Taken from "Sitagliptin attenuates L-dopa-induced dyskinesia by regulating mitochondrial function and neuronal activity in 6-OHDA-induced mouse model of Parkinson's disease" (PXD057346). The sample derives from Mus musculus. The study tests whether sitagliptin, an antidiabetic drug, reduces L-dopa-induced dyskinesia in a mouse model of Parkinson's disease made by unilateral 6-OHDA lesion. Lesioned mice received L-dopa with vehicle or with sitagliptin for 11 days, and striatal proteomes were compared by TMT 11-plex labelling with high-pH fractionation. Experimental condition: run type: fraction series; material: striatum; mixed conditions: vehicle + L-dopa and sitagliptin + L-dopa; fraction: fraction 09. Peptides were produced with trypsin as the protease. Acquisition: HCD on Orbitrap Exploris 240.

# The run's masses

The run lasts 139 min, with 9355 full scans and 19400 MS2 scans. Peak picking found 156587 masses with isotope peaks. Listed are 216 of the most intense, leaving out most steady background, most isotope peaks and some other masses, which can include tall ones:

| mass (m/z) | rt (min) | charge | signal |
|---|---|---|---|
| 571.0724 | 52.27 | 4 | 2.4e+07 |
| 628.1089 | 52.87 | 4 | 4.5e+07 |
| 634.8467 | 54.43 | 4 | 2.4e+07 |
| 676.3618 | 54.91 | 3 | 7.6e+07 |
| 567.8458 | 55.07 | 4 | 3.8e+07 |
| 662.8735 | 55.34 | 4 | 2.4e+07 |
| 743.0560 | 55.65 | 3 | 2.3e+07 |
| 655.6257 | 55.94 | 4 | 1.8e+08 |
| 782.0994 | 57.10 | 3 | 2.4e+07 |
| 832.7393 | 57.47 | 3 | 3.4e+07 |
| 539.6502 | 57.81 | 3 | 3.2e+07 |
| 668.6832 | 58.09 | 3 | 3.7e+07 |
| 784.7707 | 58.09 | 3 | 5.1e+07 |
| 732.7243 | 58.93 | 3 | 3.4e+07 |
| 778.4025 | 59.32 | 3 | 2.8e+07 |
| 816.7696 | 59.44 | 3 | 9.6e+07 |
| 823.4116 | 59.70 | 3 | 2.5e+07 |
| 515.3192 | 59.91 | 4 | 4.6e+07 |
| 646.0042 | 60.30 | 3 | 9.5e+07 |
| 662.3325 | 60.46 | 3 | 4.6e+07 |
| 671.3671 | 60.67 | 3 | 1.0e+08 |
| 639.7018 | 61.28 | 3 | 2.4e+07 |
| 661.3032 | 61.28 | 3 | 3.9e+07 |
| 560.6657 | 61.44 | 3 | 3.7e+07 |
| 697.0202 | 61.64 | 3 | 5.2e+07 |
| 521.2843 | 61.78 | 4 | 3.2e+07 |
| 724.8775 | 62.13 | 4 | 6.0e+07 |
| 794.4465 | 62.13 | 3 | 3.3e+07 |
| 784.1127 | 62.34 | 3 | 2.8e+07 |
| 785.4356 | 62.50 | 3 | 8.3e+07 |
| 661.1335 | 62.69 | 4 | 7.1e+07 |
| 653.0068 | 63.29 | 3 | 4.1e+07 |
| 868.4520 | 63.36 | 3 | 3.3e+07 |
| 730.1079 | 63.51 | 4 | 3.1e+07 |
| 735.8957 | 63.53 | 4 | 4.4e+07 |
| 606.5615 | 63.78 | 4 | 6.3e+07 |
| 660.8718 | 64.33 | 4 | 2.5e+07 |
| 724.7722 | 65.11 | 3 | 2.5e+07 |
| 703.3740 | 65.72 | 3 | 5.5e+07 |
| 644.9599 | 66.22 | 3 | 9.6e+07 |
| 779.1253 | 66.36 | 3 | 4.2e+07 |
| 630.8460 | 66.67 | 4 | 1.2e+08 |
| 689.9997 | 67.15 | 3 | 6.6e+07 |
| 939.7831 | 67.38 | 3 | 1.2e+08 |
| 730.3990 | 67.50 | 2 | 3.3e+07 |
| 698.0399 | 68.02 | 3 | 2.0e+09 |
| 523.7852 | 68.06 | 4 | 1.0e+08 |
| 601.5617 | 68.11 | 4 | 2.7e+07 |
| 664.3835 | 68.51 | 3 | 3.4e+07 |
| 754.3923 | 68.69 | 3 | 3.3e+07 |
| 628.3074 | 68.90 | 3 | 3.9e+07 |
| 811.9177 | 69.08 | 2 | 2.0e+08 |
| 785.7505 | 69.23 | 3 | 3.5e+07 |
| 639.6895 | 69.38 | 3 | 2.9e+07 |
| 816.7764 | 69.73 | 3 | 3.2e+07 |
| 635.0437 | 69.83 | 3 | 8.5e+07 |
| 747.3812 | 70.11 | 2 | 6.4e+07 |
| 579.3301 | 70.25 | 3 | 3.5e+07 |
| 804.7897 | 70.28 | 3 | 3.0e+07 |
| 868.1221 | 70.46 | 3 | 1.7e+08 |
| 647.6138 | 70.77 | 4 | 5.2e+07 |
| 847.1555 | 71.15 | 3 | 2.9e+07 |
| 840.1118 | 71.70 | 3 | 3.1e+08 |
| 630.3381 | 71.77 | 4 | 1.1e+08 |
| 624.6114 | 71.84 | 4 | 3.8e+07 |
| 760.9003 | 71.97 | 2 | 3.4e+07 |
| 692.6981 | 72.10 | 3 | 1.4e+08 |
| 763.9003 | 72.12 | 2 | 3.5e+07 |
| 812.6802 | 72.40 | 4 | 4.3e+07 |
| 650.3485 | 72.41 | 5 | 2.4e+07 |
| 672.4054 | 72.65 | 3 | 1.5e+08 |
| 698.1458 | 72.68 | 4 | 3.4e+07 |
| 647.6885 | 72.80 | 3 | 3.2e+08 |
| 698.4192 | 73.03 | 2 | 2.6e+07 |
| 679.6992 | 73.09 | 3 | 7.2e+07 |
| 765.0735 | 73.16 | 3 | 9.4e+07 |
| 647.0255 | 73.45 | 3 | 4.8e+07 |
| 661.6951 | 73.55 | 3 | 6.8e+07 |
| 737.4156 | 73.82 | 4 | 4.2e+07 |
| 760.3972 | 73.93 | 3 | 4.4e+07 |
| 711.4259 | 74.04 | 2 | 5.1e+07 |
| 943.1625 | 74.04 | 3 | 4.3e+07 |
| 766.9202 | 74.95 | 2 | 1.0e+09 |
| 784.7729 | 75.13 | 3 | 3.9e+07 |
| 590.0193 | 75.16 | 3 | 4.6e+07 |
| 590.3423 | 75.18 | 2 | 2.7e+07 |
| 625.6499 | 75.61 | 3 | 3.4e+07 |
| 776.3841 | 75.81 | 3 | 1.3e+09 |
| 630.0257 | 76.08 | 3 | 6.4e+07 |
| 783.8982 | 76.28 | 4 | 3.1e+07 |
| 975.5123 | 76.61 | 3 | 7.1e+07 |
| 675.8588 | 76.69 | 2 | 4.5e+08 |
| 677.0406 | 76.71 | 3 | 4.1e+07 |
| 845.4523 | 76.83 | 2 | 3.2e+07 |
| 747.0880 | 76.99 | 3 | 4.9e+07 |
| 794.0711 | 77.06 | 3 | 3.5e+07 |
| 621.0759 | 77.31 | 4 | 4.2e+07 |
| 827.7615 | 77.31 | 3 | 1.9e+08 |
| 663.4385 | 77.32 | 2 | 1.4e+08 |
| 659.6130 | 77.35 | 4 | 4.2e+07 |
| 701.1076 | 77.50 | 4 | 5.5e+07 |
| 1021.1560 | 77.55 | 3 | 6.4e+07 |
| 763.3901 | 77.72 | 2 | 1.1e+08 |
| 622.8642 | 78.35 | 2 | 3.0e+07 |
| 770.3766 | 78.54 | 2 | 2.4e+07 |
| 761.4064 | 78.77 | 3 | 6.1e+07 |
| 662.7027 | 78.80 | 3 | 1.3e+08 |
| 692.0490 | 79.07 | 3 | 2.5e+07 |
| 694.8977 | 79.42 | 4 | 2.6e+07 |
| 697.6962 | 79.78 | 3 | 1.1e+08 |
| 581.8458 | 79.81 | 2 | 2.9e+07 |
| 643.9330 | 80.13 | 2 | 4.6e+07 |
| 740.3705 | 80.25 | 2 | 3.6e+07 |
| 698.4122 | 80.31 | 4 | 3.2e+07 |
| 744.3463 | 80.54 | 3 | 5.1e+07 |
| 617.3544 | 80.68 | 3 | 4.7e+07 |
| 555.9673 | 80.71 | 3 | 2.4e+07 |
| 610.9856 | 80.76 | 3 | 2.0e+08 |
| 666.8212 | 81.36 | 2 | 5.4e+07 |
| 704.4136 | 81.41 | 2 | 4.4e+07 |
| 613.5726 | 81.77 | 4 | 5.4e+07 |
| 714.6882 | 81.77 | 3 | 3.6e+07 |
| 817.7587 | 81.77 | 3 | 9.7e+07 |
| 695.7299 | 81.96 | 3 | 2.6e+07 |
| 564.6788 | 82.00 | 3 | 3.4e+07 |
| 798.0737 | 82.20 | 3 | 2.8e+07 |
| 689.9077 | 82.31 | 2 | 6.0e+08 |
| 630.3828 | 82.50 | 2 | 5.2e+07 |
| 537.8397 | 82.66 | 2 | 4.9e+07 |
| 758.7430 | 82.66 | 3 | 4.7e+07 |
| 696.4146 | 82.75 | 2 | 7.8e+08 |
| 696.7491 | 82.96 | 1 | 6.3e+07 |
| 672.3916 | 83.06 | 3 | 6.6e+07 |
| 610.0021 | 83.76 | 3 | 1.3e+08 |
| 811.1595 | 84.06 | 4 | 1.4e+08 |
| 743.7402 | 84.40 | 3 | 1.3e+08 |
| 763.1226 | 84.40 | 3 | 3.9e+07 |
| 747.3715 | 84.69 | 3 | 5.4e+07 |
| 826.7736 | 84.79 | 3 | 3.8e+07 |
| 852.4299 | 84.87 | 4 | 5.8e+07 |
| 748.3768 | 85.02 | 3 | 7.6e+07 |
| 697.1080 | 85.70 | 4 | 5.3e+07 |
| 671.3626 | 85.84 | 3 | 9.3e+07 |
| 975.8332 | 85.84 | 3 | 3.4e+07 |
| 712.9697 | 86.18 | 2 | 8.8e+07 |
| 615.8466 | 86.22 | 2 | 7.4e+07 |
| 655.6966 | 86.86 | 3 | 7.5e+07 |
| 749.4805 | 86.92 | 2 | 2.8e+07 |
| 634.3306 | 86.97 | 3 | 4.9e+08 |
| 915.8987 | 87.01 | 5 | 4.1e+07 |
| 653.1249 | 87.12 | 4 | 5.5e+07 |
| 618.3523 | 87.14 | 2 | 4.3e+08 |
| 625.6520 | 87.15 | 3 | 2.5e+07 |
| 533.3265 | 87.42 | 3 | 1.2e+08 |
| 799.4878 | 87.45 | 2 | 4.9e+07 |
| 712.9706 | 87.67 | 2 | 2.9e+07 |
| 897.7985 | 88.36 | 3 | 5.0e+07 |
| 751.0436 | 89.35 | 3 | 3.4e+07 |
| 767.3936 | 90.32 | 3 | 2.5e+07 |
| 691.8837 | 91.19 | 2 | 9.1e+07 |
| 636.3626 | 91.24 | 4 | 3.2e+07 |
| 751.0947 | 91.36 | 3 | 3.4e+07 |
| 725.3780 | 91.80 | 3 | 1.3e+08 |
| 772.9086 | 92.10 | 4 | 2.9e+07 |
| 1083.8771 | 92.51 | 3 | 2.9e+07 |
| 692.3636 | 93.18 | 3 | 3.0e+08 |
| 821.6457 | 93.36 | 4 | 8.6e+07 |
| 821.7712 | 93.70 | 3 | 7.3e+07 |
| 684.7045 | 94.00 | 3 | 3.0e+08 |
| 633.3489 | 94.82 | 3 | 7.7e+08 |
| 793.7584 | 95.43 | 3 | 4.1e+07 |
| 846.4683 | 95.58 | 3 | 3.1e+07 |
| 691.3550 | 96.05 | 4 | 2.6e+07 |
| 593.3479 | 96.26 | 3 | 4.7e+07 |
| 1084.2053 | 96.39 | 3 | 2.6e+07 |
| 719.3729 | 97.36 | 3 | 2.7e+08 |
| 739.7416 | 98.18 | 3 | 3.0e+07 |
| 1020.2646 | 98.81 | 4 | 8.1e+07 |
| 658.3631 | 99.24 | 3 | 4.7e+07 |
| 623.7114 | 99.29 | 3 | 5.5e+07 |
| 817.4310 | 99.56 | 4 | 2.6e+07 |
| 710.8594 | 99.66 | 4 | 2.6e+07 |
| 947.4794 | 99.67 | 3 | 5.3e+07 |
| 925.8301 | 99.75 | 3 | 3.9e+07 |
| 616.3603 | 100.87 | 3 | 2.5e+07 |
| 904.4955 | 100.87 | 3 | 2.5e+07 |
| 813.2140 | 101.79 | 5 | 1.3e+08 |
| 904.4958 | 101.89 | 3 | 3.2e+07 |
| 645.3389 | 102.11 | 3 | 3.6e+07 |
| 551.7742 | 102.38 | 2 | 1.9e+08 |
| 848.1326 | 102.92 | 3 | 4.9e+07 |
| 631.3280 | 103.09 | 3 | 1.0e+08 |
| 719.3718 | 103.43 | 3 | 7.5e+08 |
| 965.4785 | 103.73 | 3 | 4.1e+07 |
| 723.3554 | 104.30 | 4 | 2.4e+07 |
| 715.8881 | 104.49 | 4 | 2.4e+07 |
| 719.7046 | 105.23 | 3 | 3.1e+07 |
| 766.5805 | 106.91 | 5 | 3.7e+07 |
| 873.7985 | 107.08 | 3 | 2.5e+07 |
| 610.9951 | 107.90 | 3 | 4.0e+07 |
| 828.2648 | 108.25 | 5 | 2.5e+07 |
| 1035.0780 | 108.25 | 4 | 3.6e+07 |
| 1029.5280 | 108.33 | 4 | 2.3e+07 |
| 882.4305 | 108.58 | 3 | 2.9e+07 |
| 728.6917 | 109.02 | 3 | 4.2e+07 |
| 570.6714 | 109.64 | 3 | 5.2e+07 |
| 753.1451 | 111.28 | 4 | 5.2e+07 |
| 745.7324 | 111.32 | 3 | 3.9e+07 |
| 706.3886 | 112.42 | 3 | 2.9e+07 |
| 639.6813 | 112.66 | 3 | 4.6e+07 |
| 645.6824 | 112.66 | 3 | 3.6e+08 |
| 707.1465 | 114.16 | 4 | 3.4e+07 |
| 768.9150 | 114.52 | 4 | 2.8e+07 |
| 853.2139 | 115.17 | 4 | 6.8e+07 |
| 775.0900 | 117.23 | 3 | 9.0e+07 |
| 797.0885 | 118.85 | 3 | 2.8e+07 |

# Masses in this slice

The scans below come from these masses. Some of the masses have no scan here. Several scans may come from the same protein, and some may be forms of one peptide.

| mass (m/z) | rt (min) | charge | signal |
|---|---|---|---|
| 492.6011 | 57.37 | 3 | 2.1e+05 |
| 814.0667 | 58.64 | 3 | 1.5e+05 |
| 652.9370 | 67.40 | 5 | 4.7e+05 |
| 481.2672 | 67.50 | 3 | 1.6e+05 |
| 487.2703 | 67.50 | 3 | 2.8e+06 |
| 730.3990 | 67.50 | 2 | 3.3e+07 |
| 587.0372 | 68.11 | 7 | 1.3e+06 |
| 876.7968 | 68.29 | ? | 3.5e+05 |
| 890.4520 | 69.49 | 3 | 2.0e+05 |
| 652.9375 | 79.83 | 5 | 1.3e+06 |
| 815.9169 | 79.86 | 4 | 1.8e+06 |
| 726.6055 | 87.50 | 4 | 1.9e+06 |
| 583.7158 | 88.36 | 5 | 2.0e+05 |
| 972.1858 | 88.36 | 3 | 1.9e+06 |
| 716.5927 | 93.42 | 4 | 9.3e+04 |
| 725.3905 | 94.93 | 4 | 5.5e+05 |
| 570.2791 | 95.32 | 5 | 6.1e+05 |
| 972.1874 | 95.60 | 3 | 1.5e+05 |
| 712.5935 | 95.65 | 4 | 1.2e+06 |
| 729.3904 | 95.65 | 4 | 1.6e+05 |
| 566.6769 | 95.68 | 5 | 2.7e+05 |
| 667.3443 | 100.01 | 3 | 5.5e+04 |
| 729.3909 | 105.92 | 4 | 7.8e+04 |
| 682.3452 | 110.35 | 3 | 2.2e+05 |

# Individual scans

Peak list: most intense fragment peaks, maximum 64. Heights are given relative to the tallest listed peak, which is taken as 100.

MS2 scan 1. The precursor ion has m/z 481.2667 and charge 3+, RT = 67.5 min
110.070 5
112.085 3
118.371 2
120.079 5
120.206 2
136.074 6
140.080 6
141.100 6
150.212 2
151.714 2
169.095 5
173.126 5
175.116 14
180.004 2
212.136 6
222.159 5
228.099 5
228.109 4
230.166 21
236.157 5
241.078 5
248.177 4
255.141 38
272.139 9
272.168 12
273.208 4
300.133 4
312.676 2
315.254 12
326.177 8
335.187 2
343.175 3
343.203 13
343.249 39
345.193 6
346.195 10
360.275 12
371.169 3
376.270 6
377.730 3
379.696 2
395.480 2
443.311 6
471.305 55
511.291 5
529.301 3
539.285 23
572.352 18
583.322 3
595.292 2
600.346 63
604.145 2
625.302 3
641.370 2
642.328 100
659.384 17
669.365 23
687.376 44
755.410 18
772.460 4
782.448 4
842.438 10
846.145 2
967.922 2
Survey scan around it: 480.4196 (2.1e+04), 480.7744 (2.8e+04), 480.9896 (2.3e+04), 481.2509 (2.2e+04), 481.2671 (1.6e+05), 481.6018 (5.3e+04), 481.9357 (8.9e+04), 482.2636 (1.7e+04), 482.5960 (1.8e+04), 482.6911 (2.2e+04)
Explained peaks:
mz,ion
175.116,y1 +R
272.168,y2 +P
343.203,y3 +A
511.291,y5 +S[Dehydrated]V
642.328,y6 +M
755.410,y7 +L
842.438,y8 +S
343.249,b1 +[TMT6plex]-L
471.305,b2 +Q
600.346,b3 +E
687.376,b4 +S
255.141,y2-NH3
326.177,y3-NH3
625.302,y6-NH3
583.322,b3-NH3
669.365,b4-H2O
782.448,b5-H2O
315.254,a1
443.311,a2
572.352,a3
659.384,a4
141.100,int. S[Dehydrated]V-CO
169.095,int. S[Dehydrated]V
300.133,int. MS[Dehydrated]V
371.169,int. MS[Dehydrated]VA
112.085,imm(R-NH3)
230.166,cleaved tag
Peptide: [TMT6plex]-LQESLMS[Dehydrated]VAPR - strong

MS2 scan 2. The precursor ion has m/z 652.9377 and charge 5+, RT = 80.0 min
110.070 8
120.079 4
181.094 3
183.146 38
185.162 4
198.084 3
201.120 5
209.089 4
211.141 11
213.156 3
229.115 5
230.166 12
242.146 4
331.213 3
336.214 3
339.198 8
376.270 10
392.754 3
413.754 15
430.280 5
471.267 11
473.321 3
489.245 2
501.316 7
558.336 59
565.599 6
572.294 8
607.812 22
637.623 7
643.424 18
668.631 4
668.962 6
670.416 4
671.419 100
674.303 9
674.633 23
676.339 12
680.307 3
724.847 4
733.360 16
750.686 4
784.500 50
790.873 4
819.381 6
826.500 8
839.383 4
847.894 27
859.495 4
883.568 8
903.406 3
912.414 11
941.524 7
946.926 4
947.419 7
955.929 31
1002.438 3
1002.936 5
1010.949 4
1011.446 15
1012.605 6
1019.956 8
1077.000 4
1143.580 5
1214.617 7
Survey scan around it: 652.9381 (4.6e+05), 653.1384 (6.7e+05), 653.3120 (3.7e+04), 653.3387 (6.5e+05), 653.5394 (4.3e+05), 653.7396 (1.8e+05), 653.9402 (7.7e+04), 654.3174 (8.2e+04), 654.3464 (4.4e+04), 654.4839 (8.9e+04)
Explained peaks:
mz,ion
376.270,y1 +K[TMT6plex]
826.500,y4 +FFR
413.754,y4(2+)
941.524,y5 +D
471.267,y5(2+)
1143.580,y7 +SD
572.294,y7(2+)
1214.617,y8 +A
607.812,y8(2+)
676.339,y9(2+) +H
733.360,y10(2+) +N
489.245,y10(3+)
790.873,y11(2+) +D
819.381,y12(2+) +G
847.894,y13(2+) +G
565.599,y13(3+)
912.414,y14(2+) +E
955.929,y15(2+) +S
637.623,y15(3+)
1019.956,y16(2+) +Q
680.307,y16(3+)
331.213,b1 +[TMT6plex]-T
430.280,b2 +V
501.316,b3 +A
558.336,b4 +G
671.419,b5 +I
784.500,b6 +I
883.568,b7 +V
1012.605,b8 +E
724.847,y10-NH3(2+)
839.383,y13-NH3(2+)
903.406,y14-H2O(2+)
946.926,y15-H2O(2+)
947.419,y15-NH3(2+)
1010.949,y16-H2O(2+)
1011.446,y16-NH3(2+)
473.321,a3
643.424,a5
183.146,int. PI-CO
185.162,int. IV-CO
201.120,int. VE-CO
211.141,int. PI
213.156,int. IV
229.115,int. VE
242.146,int. IQ
339.198,int. PIQ
110.070,imm(H)
120.079,imm(F)
230.166,cleaved tag
Peptide: [TMT6plex]-TVAGIIVEPIQSEGGDNHASDDFFRK[TMT6plex] - very strong

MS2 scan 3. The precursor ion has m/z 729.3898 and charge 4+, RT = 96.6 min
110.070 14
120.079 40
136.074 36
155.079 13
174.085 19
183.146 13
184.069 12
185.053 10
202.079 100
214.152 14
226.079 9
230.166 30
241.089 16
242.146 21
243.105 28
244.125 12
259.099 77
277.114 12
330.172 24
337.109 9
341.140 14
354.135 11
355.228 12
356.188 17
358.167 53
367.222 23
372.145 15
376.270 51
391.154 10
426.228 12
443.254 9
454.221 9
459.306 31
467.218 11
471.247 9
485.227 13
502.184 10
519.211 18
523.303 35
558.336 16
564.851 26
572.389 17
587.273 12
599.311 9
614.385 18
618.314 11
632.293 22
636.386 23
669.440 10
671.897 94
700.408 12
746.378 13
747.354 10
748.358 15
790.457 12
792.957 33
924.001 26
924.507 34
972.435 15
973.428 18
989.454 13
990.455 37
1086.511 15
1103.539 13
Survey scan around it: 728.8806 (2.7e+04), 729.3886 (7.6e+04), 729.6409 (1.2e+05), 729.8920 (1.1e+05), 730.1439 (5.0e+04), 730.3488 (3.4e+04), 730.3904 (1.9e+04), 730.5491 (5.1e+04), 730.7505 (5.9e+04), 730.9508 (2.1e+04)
Explained peaks:
mz,ion
376.270,y1 +K[TMT6plex]
523.303,y2 +M[Oxidation]
636.386,y3 +L
367.222,y4(2+) +P
790.457,y5 +G
558.336,b3 +[TMT6plex]-ISQ
700.408,b5 +AA
564.851,b7(2+) +AK[TMT6plex]
614.385,b8(2+) +V
671.897,b9(2+) +D
792.957,b11(2+) +IE
924.001,b13(2+) +FD
459.306,y2-CH4SO
572.389,y3-CH4SO
669.440,y4-CH4SO
358.167,int. SQAA
120.079,imm(F)
136.074,imm(Y)
230.166,cleaved tag
924.507,b13(2+)+i
Peptide: [TMT6plex]-ISQAAAK[TMT6plex]VDIEFDYDGPLM[Oxidation]K[TMT6plex] - very strong

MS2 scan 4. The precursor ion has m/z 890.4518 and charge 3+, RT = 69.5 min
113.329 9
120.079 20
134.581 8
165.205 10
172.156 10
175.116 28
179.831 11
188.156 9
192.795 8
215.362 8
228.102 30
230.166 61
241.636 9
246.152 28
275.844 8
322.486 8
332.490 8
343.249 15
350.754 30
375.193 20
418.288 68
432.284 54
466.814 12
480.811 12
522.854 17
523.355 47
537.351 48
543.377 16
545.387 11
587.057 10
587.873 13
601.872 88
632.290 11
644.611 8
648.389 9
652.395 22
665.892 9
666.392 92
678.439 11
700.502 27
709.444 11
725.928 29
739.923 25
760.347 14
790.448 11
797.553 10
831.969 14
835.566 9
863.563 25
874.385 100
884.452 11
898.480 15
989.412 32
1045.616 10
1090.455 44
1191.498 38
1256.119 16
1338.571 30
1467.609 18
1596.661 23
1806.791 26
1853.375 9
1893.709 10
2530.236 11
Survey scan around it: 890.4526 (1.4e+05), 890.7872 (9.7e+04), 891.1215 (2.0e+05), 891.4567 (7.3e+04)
Explained peaks:
mz,ion
175.116,y1 +R
246.152,y2 +A
375.193,y3 +E
632.290,y5 +QE
760.347,y6 +Q
874.385,y7 +N
989.412,y8 +D
1090.455,y9 +T
1191.498,y10 +T
1338.571,y11 +F
1467.609,y12 +E
1596.661,y13 +E
1806.791,y15 +PL
343.249,b1 +[TMT6plex]-L
700.502,b2 +K[TMT6plex]
350.754,b2(2+)
863.563,b3 +Y
432.284,b3(2+)
480.811,b4(2+) +P
537.351,b5(2+) +L
601.872,b6(2+) +E
666.392,b7(2+) +E
739.923,b8(2+) +F
790.448,b9(2+) +T
898.480,b11(2+) +TD
831.969,b10-H2O(2+)
835.566,a3
884.452,precursor-H2O(3+)
120.079,imm(F)
230.166,cleaved tag
Peptide: [TMT6plex]-LK[TMT6plex]YPLEEFTTDNQQEEAR - very strong

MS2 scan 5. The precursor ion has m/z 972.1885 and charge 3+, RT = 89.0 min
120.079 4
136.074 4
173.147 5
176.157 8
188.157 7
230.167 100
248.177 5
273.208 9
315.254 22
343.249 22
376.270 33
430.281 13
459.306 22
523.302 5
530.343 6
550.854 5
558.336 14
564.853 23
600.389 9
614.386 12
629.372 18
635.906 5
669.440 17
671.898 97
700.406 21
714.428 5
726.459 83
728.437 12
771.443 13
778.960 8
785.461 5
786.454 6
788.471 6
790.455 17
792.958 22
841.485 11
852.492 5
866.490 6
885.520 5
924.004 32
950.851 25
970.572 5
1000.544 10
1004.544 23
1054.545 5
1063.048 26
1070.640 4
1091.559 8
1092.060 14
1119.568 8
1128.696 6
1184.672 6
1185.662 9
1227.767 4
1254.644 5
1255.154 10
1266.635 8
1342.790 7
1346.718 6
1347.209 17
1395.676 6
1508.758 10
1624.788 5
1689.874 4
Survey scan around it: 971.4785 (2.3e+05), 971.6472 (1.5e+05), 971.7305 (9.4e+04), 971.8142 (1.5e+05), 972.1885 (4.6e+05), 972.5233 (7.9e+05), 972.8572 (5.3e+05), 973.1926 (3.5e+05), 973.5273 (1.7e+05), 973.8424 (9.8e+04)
Same neutral mass as scan 3, in a different charge state, but 8 min earlier. Shared peaks include scan 3's b7(2+), b8(2+), b9(2+), b11(2+), b13(2+), y1, y2 and y5.
Explained peaks:
mz,ion
376.270,y1 +K[TMT6plex]
523.302,y2 +M[Oxidation]
790.455,y5 +GPL
343.249,b1 +[TMT6plex]-I
430.281,b2 +S
558.336,b3 +Q
629.372,b4 +A
700.406,b5 +A
771.443,b6 +A
1128.696,b7 +K[TMT6plex]
564.853,b7(2+)
1227.767,b8 +V
614.386,b8(2+)
1342.790,b9 +D
671.898,b9(2+)
728.437,b10(2+) +I
792.958,b11(2+) +E
866.490,b12(2+) +F
924.004,b13(2+) +D
1063.048,b15(2+) +YD
1091.559,b16(2+) +G
459.306,y2-CH4SO
669.440,y4-CH4SO
726.459,y5-CH4SO
841.485,y6-CH4SO
1004.544,y7-CH4SO
1119.568,y8-CH4SO
1266.635,y9-CH4SO
1395.676,y10-CH4SO
1508.758,y11-CH4SO
315.254,a1
530.343,a3
950.851,precursor-CH4SO(3+)
120.079,imm(F)
136.074,imm(Y)
230.167,cleaved tag
1092.060,b16(2+)+i
Peptide: [TMT6plex]-ISQAAAK[TMT6plex]VDIEFDYDGPLM[Oxidation]K[TMT6plex] - very strong

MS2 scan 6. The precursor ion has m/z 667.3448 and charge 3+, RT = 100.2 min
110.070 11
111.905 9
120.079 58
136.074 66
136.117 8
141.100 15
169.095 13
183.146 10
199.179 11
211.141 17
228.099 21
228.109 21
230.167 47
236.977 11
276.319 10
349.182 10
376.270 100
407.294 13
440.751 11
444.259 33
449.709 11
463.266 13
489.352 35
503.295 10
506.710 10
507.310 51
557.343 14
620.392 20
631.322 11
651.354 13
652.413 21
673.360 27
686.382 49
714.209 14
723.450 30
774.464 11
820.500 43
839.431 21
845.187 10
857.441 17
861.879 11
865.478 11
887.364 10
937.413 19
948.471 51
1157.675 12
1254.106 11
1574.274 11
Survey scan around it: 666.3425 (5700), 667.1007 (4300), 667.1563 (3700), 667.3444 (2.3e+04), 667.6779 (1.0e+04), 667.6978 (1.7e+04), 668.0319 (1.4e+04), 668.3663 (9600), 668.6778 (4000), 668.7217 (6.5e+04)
Explained peaks:
mz,ion
376.270,y1 +K[TMT6plex]
507.310,y2 +M
620.392,y3 +L
774.464,y5 +GP
444.259,b2 +[TMT6plex]-VD
557.343,b3 +I
686.382,b4 +E
948.471,b6 +FD
183.146,int. PL-CO
211.141,int. PL
120.079,imm(F)
136.074,imm(Y)
230.167,cleaved tag
Peptide: [TMT6plex]-VDIEFDYDGPLMK[TMT6plex] - very strong

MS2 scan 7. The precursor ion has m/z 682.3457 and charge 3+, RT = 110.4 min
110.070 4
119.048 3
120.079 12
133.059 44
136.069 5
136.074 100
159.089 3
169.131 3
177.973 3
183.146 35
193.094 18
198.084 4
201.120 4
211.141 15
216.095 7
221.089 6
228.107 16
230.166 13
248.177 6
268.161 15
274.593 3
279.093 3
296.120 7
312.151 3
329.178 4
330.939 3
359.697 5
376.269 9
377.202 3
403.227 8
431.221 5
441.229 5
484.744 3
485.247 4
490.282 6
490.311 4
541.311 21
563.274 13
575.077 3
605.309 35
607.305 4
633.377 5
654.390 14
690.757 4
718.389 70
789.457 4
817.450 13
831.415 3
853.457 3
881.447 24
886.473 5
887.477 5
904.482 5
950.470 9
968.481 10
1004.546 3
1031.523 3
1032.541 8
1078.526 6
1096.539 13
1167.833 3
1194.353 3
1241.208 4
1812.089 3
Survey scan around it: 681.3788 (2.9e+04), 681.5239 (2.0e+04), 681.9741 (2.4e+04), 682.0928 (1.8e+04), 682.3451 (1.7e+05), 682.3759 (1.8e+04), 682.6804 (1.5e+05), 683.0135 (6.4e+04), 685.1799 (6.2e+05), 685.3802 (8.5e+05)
Explained peaks:
mz,ion
133.059,y1 +N
296.120,y2 +Y
563.274,y5 +PIG
377.202,b1 +[TMT6plex]-M[Oxidation]
490.282,b2 +L
605.309,b3 +D
718.389,b4 +L
881.447,b5 +Y
968.481,b6 +S
1096.539,b7 +Q
279.093,y2-NH3
541.311,b3-CH4SO
654.390,b4-CH4SO
817.450,b5-CH4SO
904.482,b6-CH4SO
950.470,b6-H2O
1032.541,b7-CH4SO
1078.526,b7-H2O
853.457,a5
183.146,int. PI-CO
193.094,int. GY-CO
198.084,int. SQ-H2O
201.120,int. IS
211.141,int. PI
216.095,int. SQ
221.089,int. GY
268.161,int. PIG
329.178,int. SQI
431.221,int. PIGY
136.074,imm(Y)
230.166,cleaved tag
Peptide: [TMT6plex]-M[Oxidation]LDLYSQISSVPIGYN - very strong

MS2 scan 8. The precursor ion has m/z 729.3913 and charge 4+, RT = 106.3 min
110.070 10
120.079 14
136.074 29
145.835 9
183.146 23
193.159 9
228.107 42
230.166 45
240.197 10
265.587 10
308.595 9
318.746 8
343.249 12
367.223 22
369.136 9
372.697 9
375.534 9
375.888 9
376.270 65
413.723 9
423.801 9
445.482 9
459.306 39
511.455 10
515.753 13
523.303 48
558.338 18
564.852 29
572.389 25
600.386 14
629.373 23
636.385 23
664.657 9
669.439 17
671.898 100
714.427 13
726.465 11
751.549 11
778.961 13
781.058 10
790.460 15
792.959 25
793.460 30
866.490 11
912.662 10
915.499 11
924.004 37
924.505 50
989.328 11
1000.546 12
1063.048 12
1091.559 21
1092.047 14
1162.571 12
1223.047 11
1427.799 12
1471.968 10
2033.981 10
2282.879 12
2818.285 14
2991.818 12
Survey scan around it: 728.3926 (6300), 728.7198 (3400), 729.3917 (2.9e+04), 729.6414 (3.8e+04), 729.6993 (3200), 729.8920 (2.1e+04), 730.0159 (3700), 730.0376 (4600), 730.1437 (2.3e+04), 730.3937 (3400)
Same precursor as scan 3, but 10 min later. Recurring here: that scan's b9(2+), b11(2+), b13(2+), y1, y2, y3, y4(2+) and y5.
Explained peaks:
mz,ion
376.270,y1 +K[TMT6plex]
523.303,y2 +M[Oxidation]
636.385,y3 +L
367.223,y4(2+) +P
790.460,y5 +G
343.249,b1 +[TMT6plex]-I
558.338,b3 +SQ
629.373,b4 +A
564.852,b7(2+) +AAK[TMT6plex]
671.898,b9(2+) +VD
792.959,b11(2+) +IE
866.490,b12(2+) +F
924.004,b13(2+) +D
1063.048,b15(2+) +YD
1091.559,b16(2+) +G
459.306,y2-CH4SO
572.389,y3-CH4SO
669.439,y4-CH4SO
726.465,y5-CH4SO
915.499,b13-NH3(2+)
120.079,imm(F)
136.074,imm(Y)
230.166,cleaved tag
793.460,b11(2+)+i
924.505,b13(2+)+i
Peptide: [TMT6plex]-ISQAAAK[TMT6plex]VDIEFDYDGPLM[Oxidation]K[TMT6plex] - very strong

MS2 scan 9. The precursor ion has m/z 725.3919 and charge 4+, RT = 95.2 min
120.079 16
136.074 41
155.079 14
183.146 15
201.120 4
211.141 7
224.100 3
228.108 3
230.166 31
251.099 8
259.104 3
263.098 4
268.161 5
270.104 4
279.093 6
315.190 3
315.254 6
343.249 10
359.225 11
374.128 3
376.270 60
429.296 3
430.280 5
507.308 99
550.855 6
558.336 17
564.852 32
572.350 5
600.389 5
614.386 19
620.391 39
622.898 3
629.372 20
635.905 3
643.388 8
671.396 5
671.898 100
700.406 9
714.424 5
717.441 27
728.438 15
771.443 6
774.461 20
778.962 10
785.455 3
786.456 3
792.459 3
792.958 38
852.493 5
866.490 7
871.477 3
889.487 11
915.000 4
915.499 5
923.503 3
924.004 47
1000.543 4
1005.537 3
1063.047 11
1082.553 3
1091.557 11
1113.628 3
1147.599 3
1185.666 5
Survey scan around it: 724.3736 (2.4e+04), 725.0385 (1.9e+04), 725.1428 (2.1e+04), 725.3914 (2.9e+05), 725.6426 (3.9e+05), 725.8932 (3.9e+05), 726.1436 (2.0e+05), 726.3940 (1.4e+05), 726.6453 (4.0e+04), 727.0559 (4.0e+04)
Against scan 3, this peptide measures about 15.99 Da lighter. The peaks in common include scan 3's b3, b5, b7(2+), b8(2+), b9(2+), b11(2+), b13(2+) and y1. Shifted by that mass, divided by the ion's charge: scan 3's y2 to 507.308, y3 to 620.391, y4(2+) to 359.225, y5 to 774.461.
Explained peaks:
mz,ion
376.270,y1 +K[TMT6plex]
507.308,y2 +M
620.391,y3 +L
717.441,y4 +P
359.225,y4(2+)
774.461,y5 +G
889.487,y6 +D
343.249,b1 +[TMT6plex]-I
430.280,b2 +S
558.336,b3 +Q
629.372,b4 +A
700.406,b5 +A
771.443,b6 +A
564.852,b7(2+) +K[TMT6plex]
614.386,b8(2+) +V
671.898,b9(2+) +D
728.438,b10(2+) +I
792.958,b11(2+) +E
866.490,b12(2+) +F
924.004,b13(2+) +D
1005.537,b14(2+) +Y
1063.047,b15(2+) +D
1091.557,b16(2+) +G
871.477,y6-H2O
915.000,b13-H2O(2+)
915.499,b13-NH3(2+)
1082.553,b16-H2O(2+)
315.254,a1
155.079,int. GP
183.146,int. PL-CO
211.141,int. PL
251.099,int. DY-CO
263.098,int. FD
268.161,int. GPL
270.104,int. DGP
279.093,int. DY
429.296,int. AK[TMT6plex]
572.350,int. K[TMT6plex]VD
643.388,int. AK[TMT6plex]VD
120.079,imm(F)
136.074,imm(Y)
230.166,cleaved tag
Peptide: [TMT6plex]-ISQAAAK[TMT6plex]VDIEFDYDGPLMK[TMT6plex] - very strong

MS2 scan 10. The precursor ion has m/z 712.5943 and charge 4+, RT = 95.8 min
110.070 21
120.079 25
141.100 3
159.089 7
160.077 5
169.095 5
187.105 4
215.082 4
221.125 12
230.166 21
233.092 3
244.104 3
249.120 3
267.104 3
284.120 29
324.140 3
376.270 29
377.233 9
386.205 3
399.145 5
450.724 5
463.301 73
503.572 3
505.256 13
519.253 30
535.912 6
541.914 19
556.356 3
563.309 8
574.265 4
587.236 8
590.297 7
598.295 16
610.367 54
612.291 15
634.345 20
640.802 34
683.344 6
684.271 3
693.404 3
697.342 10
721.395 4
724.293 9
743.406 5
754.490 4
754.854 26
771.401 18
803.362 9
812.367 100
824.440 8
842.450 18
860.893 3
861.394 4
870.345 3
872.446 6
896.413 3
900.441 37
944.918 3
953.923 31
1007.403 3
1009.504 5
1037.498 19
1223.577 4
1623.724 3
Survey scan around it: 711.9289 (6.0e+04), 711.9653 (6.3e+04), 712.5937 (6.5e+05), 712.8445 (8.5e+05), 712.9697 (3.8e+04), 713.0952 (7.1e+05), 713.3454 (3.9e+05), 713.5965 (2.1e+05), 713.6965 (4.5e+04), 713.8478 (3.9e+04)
Explained peaks:
mz,ion
376.270,y1 +K[TMT6plex]
463.301,y2 +S
610.367,y3 +F
842.450,y5 +MT
377.233,b1 +[TMT6plex]-F
563.309,b2 +W
634.345,b3 +A
771.401,b4 +H
386.205,b4(2+)
900.441,b5 +E
450.724,b5(2+)
1037.498,b6 +H
519.253,b6(2+)
1223.577,b7 +W
612.291,b7(2+)
640.802,b8(2+) +G
697.342,b9(2+) +L
754.854,b10(2+) +D
503.572,b10(3+)
1623.724,b11 +D
812.367,b11(2+)
541.914,b11(3+)
860.893,b12(2+) +P
574.265,b12(3+)
896.413,b13(2+) +A
953.923,b14(2+) +D
693.404,y4-H2O
824.440,y5-H2O
803.362,b11-H2O(2+)
944.918,b14-H2O(2+)
743.406,a4
872.446,a5
1009.504,a6
141.100,int. PA-CO
169.095,int. PA
215.082,int. MT-H2O
221.125,int. TF-CO
233.092,int. MT
244.104,int. WG
249.120,int. TF
267.104,int. HE
284.120,int. DPA
324.140,int. HW
399.145,int. DDPA
110.070,imm(H)
120.079,imm(F)
159.089,imm(W)
230.166,cleaved tag
861.394,b12(2+)+i
Peptide: [TMT6plex]-FWAHEHWGLDDPADVMTFSK[TMT6plex] - very strong

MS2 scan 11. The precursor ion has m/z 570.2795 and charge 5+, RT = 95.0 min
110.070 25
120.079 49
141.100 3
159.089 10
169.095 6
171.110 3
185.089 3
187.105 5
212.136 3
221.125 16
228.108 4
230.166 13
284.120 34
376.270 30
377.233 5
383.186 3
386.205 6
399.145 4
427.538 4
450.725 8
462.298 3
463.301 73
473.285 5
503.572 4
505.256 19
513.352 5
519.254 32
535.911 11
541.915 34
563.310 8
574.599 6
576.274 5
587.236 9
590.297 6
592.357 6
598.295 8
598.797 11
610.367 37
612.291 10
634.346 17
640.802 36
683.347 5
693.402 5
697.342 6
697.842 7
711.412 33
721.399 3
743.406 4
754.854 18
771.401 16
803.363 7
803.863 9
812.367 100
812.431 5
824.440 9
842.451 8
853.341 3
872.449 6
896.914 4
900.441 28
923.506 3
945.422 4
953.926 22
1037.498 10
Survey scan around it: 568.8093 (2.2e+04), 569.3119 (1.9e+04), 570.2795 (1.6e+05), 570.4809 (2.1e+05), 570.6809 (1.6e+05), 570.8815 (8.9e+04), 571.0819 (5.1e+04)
Same neutral mass as scan 10, at another charge. The peaks in common include that scan's b10(3+), b11(2+), b11(3+), b14(2+), y1, y2, y3 and y5.
Explained peaks:
mz,ion
376.270,y1 +K[TMT6plex]
463.301,y2 +S
610.367,y3 +F
711.412,y4 +T
842.451,y5 +M
377.233,b1 +[TMT6plex]-F
563.310,b2 +W
634.346,b3 +A
771.401,b4 +H
386.205,b4(2+)
900.441,b5 +E
450.725,b5(2+)
1037.498,b6 +H
519.254,b6(2+)
612.291,b7(2+) +W
640.802,b8(2+) +G
427.538,b8(3+)
697.342,b9(2+) +L
754.854,b10(2+) +D
503.572,b10(3+)
812.367,b11(2+) +D
541.915,b11(3+)
953.926,b14(2+) +PAD
592.357,y3-H2O
693.402,y4-H2O
824.440,y5-H2O
923.506,y6-H2O
803.363,b11-H2O(2+)
743.406,a4
872.449,a5
141.100,int. PA-CO
169.095,int. PA
171.110,int. GL
284.120,int. DPA
383.186,int. PADV
399.145,int. DDPA
110.070,imm(H)
120.079,imm(F)
159.089,imm(W)
230.166,cleaved tag
697.842,b9(2+)+i
803.863,b11-H2O(2+)+i
Peptide: [TMT6plex]-FWAHEHWGLDDPADVMTFSK[TMT6plex] - very strong

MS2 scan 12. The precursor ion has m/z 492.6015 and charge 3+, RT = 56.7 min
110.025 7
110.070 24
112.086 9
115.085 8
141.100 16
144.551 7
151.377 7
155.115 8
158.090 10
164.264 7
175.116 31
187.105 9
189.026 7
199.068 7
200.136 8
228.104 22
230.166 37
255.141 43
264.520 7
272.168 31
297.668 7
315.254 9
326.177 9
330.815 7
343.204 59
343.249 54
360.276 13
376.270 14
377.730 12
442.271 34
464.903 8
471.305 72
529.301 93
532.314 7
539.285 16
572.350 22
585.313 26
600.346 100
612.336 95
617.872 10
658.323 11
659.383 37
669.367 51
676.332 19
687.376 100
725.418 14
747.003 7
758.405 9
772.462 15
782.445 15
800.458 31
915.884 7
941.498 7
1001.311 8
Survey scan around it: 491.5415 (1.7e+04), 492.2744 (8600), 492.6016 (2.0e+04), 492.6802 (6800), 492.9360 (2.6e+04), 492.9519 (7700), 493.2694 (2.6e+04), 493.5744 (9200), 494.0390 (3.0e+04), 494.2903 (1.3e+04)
Relative to scan 1, the neutral mass is about 34.00 Da heavier. The peaks in common include scan 1's b1, b2, b3, b4, y1, y2 and y3. Moved by the same mass: that scan's y6 to 676.332.
Explained peaks:
mz,ion
175.116,y1 +R
272.168,y2 +P
343.204,y3 +A
442.271,y4 +V
529.301,y5 +S
676.332,y6 +M[Oxidation]
343.249,b1 +[TMT6plex]-L
471.305,b2 +Q
600.346,b3 +E
687.376,b4 +S
800.458,b5 +L
158.090,y1-NH3
255.141,y2-NH3
326.177,y3-NH3
612.336,y6-CH4SO
658.323,y6-H2O
725.418,y7-CH4SO
669.367,b4-H2O
782.445,b5-H2O
315.254,a1
572.350,a3
659.383,a4
772.462,a5
187.105,int. SV
112.086,imm(R-NH3)
230.166,cleaved tag
Peptide: [TMT6plex]-LQESLM[Oxidation]SVAPR - very strong

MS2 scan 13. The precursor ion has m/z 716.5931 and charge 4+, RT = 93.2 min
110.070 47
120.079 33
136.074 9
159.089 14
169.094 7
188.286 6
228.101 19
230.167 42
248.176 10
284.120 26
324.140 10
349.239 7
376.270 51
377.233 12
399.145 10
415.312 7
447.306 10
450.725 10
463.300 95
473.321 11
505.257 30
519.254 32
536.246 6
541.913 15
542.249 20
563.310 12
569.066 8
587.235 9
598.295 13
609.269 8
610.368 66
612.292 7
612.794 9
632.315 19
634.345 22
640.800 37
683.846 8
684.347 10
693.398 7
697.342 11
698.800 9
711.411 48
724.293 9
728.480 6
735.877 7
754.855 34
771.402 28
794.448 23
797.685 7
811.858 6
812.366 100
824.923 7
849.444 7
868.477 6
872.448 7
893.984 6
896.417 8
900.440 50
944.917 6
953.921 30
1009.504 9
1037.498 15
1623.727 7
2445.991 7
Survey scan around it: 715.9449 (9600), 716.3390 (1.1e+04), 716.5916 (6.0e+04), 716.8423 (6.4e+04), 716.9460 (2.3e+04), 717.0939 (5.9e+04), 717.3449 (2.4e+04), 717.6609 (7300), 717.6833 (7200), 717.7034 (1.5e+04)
Compared with scan 11, this peptide measures about 15.98 Da heavier. Shared peaks include scan 11's b10(2+), b11(2+), b11(3+), b14(2+), y1, y2, y3 and y4.
Explained peaks:
mz,ion
376.270,y1 +K[TMT6plex]
463.300,y2 +S
610.368,y3 +F
711.411,y4 +T
377.233,b1 +[TMT6plex]-F
563.310,b2 +W
634.345,b3 +A
771.402,b4 +H
900.440,b5 +E
450.725,b5(2+)
1037.498,b6 +H
519.254,b6(2+)
612.292,b7(2+) +W
640.800,b8(2+) +G
697.342,b9(2+) +L
754.855,b10(2+) +D
1623.727,b11 +D
812.366,b11(2+)
541.913,b11(3+)
896.417,b13(2+) +PA
953.921,b14(2+) +D
693.398,y4-H2O
794.448,y5-CH4SO
944.917,b14-H2O(2+)
349.239,a1
872.448,a5
1009.504,a6
169.094,int. PA
284.120,int. DPA
324.140,int. HW
399.145,int. DDPA
110.070,imm(H)
120.079,imm(F)
159.089,imm(W)
230.167,cleaved tag
542.249,b11(3+)+i
612.794,b7(2+)+i
Peptide: [TMT6plex]-FWAHEHWGLDDPADVM[Oxidation]TFSK[TMT6plex] - very strong

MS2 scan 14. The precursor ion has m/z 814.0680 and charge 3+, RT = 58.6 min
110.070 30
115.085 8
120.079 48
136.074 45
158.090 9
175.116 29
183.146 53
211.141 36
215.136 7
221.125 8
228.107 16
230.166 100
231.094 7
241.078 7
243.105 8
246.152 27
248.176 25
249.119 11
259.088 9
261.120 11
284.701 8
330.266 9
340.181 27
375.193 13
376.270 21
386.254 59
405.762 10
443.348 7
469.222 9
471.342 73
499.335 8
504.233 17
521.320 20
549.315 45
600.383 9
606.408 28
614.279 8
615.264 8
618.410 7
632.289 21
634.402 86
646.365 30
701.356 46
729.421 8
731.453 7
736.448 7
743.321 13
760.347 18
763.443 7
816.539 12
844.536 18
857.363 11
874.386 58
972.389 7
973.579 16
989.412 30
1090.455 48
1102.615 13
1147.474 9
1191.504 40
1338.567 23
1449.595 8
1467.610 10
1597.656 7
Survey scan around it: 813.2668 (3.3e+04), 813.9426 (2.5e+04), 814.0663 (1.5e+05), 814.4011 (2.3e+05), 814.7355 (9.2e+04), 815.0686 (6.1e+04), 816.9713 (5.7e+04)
Compared with scan 4, the neutral mass is about 229.15 Da lighter. Recurring here: that scan's y5, y6, y7, y8, y9, y10, y11 and y12. Shifted by that mass: that scan's b2 to 471.342, b3 to 634.402.
Explained peaks:
mz,ion
175.116,y1 +R
246.152,y2 +A
375.193,y3 +E
504.233,y4 +E
632.289,y5 +Q
760.347,y6 +Q
874.386,y7 +N
989.412,y8 +D
1090.455,y9 +T
1191.504,y10 +T
1338.567,y11 +F
1467.610,y12 +E
471.342,b2 +LK[TMT6plex]
634.402,b3 +Y
731.453,b4 +P
844.536,b5 +L
973.579,b6 +E
1102.615,b7 +E
158.090,y1-NH3
614.279,y5-H2O
615.264,y5-NH3
743.321,y6-NH3
857.363,y7-NH3
972.389,y8-NH3
1449.595,y12-H2O
443.348,a2
606.408,a3
816.539,a5
183.146,int. PL-CO
211.141,int. PL
221.125,int. FT-CO
231.094,int. EE-CO
241.078,int. EE-H2O
243.105,int. NQ
249.119,int. FT
259.088,int. EE
261.120,int. YP
340.181,int. PLE
469.222,int. PLEE
521.320,int. K[TMT6plex]Y
120.079,imm(F)
136.074,imm(Y)
230.166,cleaved tag
Peptide: LK[TMT6plex]YPLEEFTTDNQQEEAR - very strong

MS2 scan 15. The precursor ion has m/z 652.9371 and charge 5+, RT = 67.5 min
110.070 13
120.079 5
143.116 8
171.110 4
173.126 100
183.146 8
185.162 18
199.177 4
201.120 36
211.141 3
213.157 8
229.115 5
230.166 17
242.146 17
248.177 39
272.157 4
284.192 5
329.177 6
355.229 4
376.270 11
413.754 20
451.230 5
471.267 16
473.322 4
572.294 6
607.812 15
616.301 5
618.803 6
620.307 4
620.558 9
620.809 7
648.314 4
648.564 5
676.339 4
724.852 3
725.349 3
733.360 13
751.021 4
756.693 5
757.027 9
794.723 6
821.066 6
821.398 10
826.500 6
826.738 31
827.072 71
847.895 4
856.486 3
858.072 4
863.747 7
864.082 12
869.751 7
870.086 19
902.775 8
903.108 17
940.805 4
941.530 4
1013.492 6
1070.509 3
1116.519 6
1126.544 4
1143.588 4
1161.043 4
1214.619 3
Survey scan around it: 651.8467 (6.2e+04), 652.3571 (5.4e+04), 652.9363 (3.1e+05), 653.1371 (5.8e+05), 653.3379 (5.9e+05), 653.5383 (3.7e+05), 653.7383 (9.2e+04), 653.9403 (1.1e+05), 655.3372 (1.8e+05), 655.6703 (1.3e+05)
The same precursor as scan 2, but 12 min earlier. Shared peaks include that scan's y5(2+), y7, y7(2+), y8, y8(2+), y9(2+), y10(2+) and y13(2+).
Explained peaks:
mz,ion
376.270,y1 +K[TMT6plex]
826.500,y4 +FFR
413.754,y4(2+)
941.530,y5 +D
471.267,y5(2+)
1143.588,y7 +SD
572.294,y7(2+)
1214.619,y8 +A
607.812,y8(2+)
676.339,y9(2+) +H
451.230,y9(3+)
733.360,y10(2+) +N
847.895,y13(2+) +GGD
864.082,y21(3+)
724.852,y10-NH3(2+)
1116.519,y18-NH3(2+)
473.322,a3
242.146,int. AGI
284.192,int. GII
329.177,int. IQS
355.229,int. AGII
110.070,imm(H)
120.079,imm(F)
230.166,cleaved tag
725.349,y10-NH3(2+)+i
Peptide: [TMT6plex]-TVAGIIVEPIQSEGGDNHASDDFFRK[TMT6plex] - strong

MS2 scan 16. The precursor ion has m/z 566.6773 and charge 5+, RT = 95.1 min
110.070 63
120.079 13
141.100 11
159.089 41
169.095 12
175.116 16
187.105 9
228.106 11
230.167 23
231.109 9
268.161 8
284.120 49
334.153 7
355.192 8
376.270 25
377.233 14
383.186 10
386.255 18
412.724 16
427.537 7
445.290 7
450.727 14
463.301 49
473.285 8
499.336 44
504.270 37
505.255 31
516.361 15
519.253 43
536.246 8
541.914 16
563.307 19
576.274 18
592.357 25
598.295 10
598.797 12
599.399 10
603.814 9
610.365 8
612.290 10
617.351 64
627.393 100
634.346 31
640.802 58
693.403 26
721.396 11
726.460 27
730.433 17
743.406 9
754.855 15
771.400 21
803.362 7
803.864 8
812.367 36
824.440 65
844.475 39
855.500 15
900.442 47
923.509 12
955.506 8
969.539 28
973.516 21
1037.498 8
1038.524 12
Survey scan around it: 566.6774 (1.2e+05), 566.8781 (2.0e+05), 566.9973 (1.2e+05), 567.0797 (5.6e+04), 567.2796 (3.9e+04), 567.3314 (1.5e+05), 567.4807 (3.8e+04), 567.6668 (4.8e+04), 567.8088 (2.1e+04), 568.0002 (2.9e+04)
Against scan 10, the neutral mass is about 18.00 Da lighter. Recurring here: that scan's b7(2+), b8(2+), b10(2+), b11(2+), b11(3+), y1, y2 and y3. Shifted by that mass: that scan's y5 to 824.440.
Explained peaks:
mz,ion
376.270,y1 +K[TMT6plex]
463.301,y2 +S
610.365,y3 +F
693.403,y4 +T[Dehydrated]
824.440,y5 +M
412.724,y5(2+)
923.509,y6 +V
1038.524,y7 +D
603.814,y9(2+) +PA
377.233,b1 +[TMT6plex]-F
563.307,b2 +W
634.346,b3 +A
771.400,b4 +H
900.442,b5 +E
450.727,b5(2+)
1037.498,b6 +H
519.253,b6(2+)
612.290,b7(2+) +W
640.802,b8(2+) +G
427.537,b8(3+)
754.855,b10(2+) +LD
812.367,b11(2+) +D
541.914,b11(3+)
445.290,y2-H2O
592.357,y3-H2O
803.362,b11-H2O(2+)
743.406,a4
141.100,int. PA-CO
169.095,int. PA
231.109,int. T[Dehydrated]F
284.120,int. DPA
383.186,int. PADV
110.070,imm(H)
120.079,imm(F)
159.089,imm(W)
230.167,cleaved tag
803.864,b11-H2O(2+)+i
Peptide: [TMT6plex]-FWAHEHWGLDDPADVMT[Dehydrated]FSK[TMT6plex] - moderate; alternatively [TMT6plex]-FWAHEHWGLDDPADVMTFS[Dehydrated]K[TMT6plex] - very weak

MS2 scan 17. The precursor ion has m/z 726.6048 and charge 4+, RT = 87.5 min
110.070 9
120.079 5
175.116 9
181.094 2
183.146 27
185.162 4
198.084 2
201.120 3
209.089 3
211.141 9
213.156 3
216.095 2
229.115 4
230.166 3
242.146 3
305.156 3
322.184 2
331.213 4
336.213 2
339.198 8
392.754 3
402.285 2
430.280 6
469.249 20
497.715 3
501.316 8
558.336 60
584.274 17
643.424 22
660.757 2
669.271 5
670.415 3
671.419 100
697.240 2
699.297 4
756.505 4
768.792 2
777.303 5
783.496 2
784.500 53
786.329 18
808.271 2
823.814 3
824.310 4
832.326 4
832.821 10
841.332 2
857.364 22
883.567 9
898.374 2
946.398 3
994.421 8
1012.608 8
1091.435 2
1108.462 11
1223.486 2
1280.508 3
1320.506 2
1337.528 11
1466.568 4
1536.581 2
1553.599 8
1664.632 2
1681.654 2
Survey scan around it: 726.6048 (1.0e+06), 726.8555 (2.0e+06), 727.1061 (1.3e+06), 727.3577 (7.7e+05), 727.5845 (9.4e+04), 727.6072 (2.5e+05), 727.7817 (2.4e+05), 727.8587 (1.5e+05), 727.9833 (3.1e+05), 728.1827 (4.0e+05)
Compared with scan 15, this peptide measures about 357.26 Da lighter. Moved by the same mass, divided by the ion's charge: that scan's y4 to 469.249 (y3 here), y5 to 584.274 (y4 here), y7 to 786.329 (y6 here), y8 to 857.364 (y7 here), y9(2+) to 497.715 (y8(2+) here).
Explained peaks:
mz,ion
175.116,y1 +R
322.184,y2 +F
469.249,y3 +F
584.274,y4 +D
699.297,y5 +D
786.329,y6 +S
857.364,y7 +A
994.421,y8 +H
497.715,y8(2+)
1108.462,y9 +N
1223.486,y10 +D
1280.508,y11 +G
1337.528,y12 +G
669.271,y12(2+)
1466.568,y13 +E
1553.599,y14 +S
777.303,y14(2+)
1681.654,y15 +Q
841.332,y15(2+)
946.398,y17(2+) +PI
331.213,b1 +[TMT6plex]-T
430.280,b2 +V
501.316,b3 +A
558.336,b4 +G
671.419,b5 +I
784.500,b6 +I
883.567,b7 +V
1012.608,b8 +E
305.156,y2-NH3
1091.435,y9-NH3
1320.506,y12-NH3
660.757,y12-NH3(2+)
1536.581,y14-NH3
768.792,y14-NH3(2+)
1664.632,y15-NH3
832.326,y15-H2O(2+)
832.821,y15-NH3(2+)
402.285,a2
643.424,a5
756.505,a6
183.146,int. PI-CO
185.162,int. IV-CO
198.084,int. QS-H2O
201.120,int. VE-CO
211.141,int. PI
213.156,int. IV
216.095,int. QS
229.115,int. VE
242.146,int. IQ
339.198,int. PIQ
110.070,imm(H)
120.079,imm(F)
230.166,cleaved tag
Peptide: [TMT6plex]-TVAGIIVEPIQSEGGDNHASDDFFR - very strong

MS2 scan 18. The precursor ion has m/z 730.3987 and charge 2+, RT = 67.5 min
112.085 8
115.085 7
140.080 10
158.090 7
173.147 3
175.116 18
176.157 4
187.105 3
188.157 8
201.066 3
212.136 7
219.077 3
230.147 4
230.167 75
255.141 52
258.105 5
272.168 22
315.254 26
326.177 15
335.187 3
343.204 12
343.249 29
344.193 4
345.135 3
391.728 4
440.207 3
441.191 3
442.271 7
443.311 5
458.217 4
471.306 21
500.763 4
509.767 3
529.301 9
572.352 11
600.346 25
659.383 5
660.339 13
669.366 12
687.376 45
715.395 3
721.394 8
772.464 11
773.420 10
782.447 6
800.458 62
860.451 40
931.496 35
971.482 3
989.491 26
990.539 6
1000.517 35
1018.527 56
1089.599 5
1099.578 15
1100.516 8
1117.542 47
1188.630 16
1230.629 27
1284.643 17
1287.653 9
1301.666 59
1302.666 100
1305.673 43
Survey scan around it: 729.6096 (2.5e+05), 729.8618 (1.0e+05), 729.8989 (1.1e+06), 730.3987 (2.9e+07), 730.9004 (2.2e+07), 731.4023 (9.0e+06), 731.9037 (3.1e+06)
Compared with scan 12, the neutral mass is about 16.00 Da lighter. Shared peaks include that scan's b3, b4, b5, y1, y2, y3, y4 and y5. Shifted by that mass: that scan's y6 to 660.339.
Explained peaks:
mz,ion
175.116,y1 +R
272.168,y2 +P
343.204,y3 +A
442.271,y4 +V
529.301,y5 +S
660.339,y6 +M
773.420,y7 +L
860.451,y8 +S
989.491,y9 +E
1117.542,y10 +Q
343.249,b1 +[TMT6plex]-L
471.306,b2 +Q
600.346,b3 +E
687.376,b4 +S
800.458,b5 +L
931.496,b6 +M
1018.527,b7 +S
1188.630,b9 +VA
158.090,y1-NH3
255.141,y2-NH3
326.177,y3-NH3
971.482,y9-H2O
1100.516,y10-NH3
669.366,b4-H2O
782.447,b5-H2O
1000.517,b7-H2O
1099.578,b8-H2O
315.254,a1
443.311,a2
572.352,a3
659.383,a4
772.464,a5
990.539,a7
721.394,precursor-H2O(2+)
187.105,int. SV
201.066,int. MS-H2O
219.077,int. MS
258.105,int. QE
345.135,int. QES
458.217,int. QESL
112.085,imm(R-NH3)
230.167,cleaved tag
Peptide: [TMT6plex]-LQESLMSVAPR - very strong

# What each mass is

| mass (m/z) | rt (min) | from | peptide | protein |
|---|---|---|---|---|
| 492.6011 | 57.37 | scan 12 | [TMT6plex]-LQESLM[Oxidation]SVAPR | Abat |
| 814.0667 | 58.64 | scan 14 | LK[TMT6plex]YPLEEFTTDNQQEEAR | Abat |
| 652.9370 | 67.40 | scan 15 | [TMT6plex]-TVAGIIVEPIQSEGGDNHASDDFFRK[TMT6plex] | Abat |
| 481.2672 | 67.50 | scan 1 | [TMT6plex]-LQESLMS[Dehydrated]VAPR | Abat |
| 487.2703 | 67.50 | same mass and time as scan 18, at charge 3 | [TMT6plex]-LQESLMSVAPR | Abat |
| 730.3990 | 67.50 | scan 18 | [TMT6plex]-LQESLMSVAPR | Abat |
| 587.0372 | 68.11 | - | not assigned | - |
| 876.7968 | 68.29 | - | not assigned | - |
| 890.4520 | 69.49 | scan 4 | [TMT6plex]-LK[TMT6plex]YPLEEFTTDNQQEEAR | Abat |
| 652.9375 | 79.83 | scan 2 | [TMT6plex]-TVAGIIVEPIQSEGGDNHASDDFFRK[TMT6plex] | Abat |
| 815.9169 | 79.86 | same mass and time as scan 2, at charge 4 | [TMT6plex]-TVAGIIVEPIQSEGGDNHASDDFFRK[TMT6plex] | Abat |
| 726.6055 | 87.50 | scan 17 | [TMT6plex]-TVAGIIVEPIQSEGGDNHASDDFFR | Abat |
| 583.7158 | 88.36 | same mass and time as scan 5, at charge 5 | [TMT6plex]-ISQAAAK[TMT6plex]VDIEFDYDGPLM[Oxidation]K[TMT6plex] | Abat |
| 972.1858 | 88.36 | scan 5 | [TMT6plex]-ISQAAAK[TMT6plex]VDIEFDYDGPLM[Oxidation]K[TMT6plex] | Abat |
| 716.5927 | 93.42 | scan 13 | [TMT6plex]-FWAHEHWGLDDPADVM[Oxidation]TFSK[TMT6plex] | Abat |
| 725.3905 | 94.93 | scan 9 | [TMT6plex]-ISQAAAK[TMT6plex]VDIEFDYDGPLMK[TMT6plex] | Abat |
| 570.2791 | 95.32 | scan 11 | [TMT6plex]-FWAHEHWGLDDPADVMTFSK[TMT6plex] | Abat |
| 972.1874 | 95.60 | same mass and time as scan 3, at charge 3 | [TMT6plex]-ISQAAAK[TMT6plex]VDIEFDYDGPLM[Oxidation]K[TMT6plex] | Abat |
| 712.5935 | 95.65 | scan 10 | [TMT6plex]-FWAHEHWGLDDPADVMTFSK[TMT6plex] | Abat |
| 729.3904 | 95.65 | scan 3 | [TMT6plex]-ISQAAAK[TMT6plex]VDIEFDYDGPLM[Oxidation]K[TMT6plex] | Abat |
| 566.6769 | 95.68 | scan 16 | [TMT6plex]-FWAHEHWGLDDPADVMT[Dehydrated]FSK[TMT6plex] (site uncertain) | Abat |
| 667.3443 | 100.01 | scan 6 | [TMT6plex]-VDIEFDYDGPLMK[TMT6plex] | Abat |
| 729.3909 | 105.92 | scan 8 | [TMT6plex]-ISQAAAK[TMT6plex]VDIEFDYDGPLM[Oxidation]K[TMT6plex] | Abat |
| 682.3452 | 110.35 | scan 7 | [TMT6plex]-M[Oxidation]LDLYSQISSVPIGYN | Abat |

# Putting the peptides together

- Scans 1, 2, 3, 4, 5, 6, 7, 8, 9, 10, 11, 12, 13, 14, 15, 16, 17 and 18: 8 peptides of 4-aminobutyrate aminotransferase, mitochondrial (Abat, P61922). These scans cover residues 28-47, 93-108, 143-153, 251-268, 286-311 and 338-357 of its 500 residues.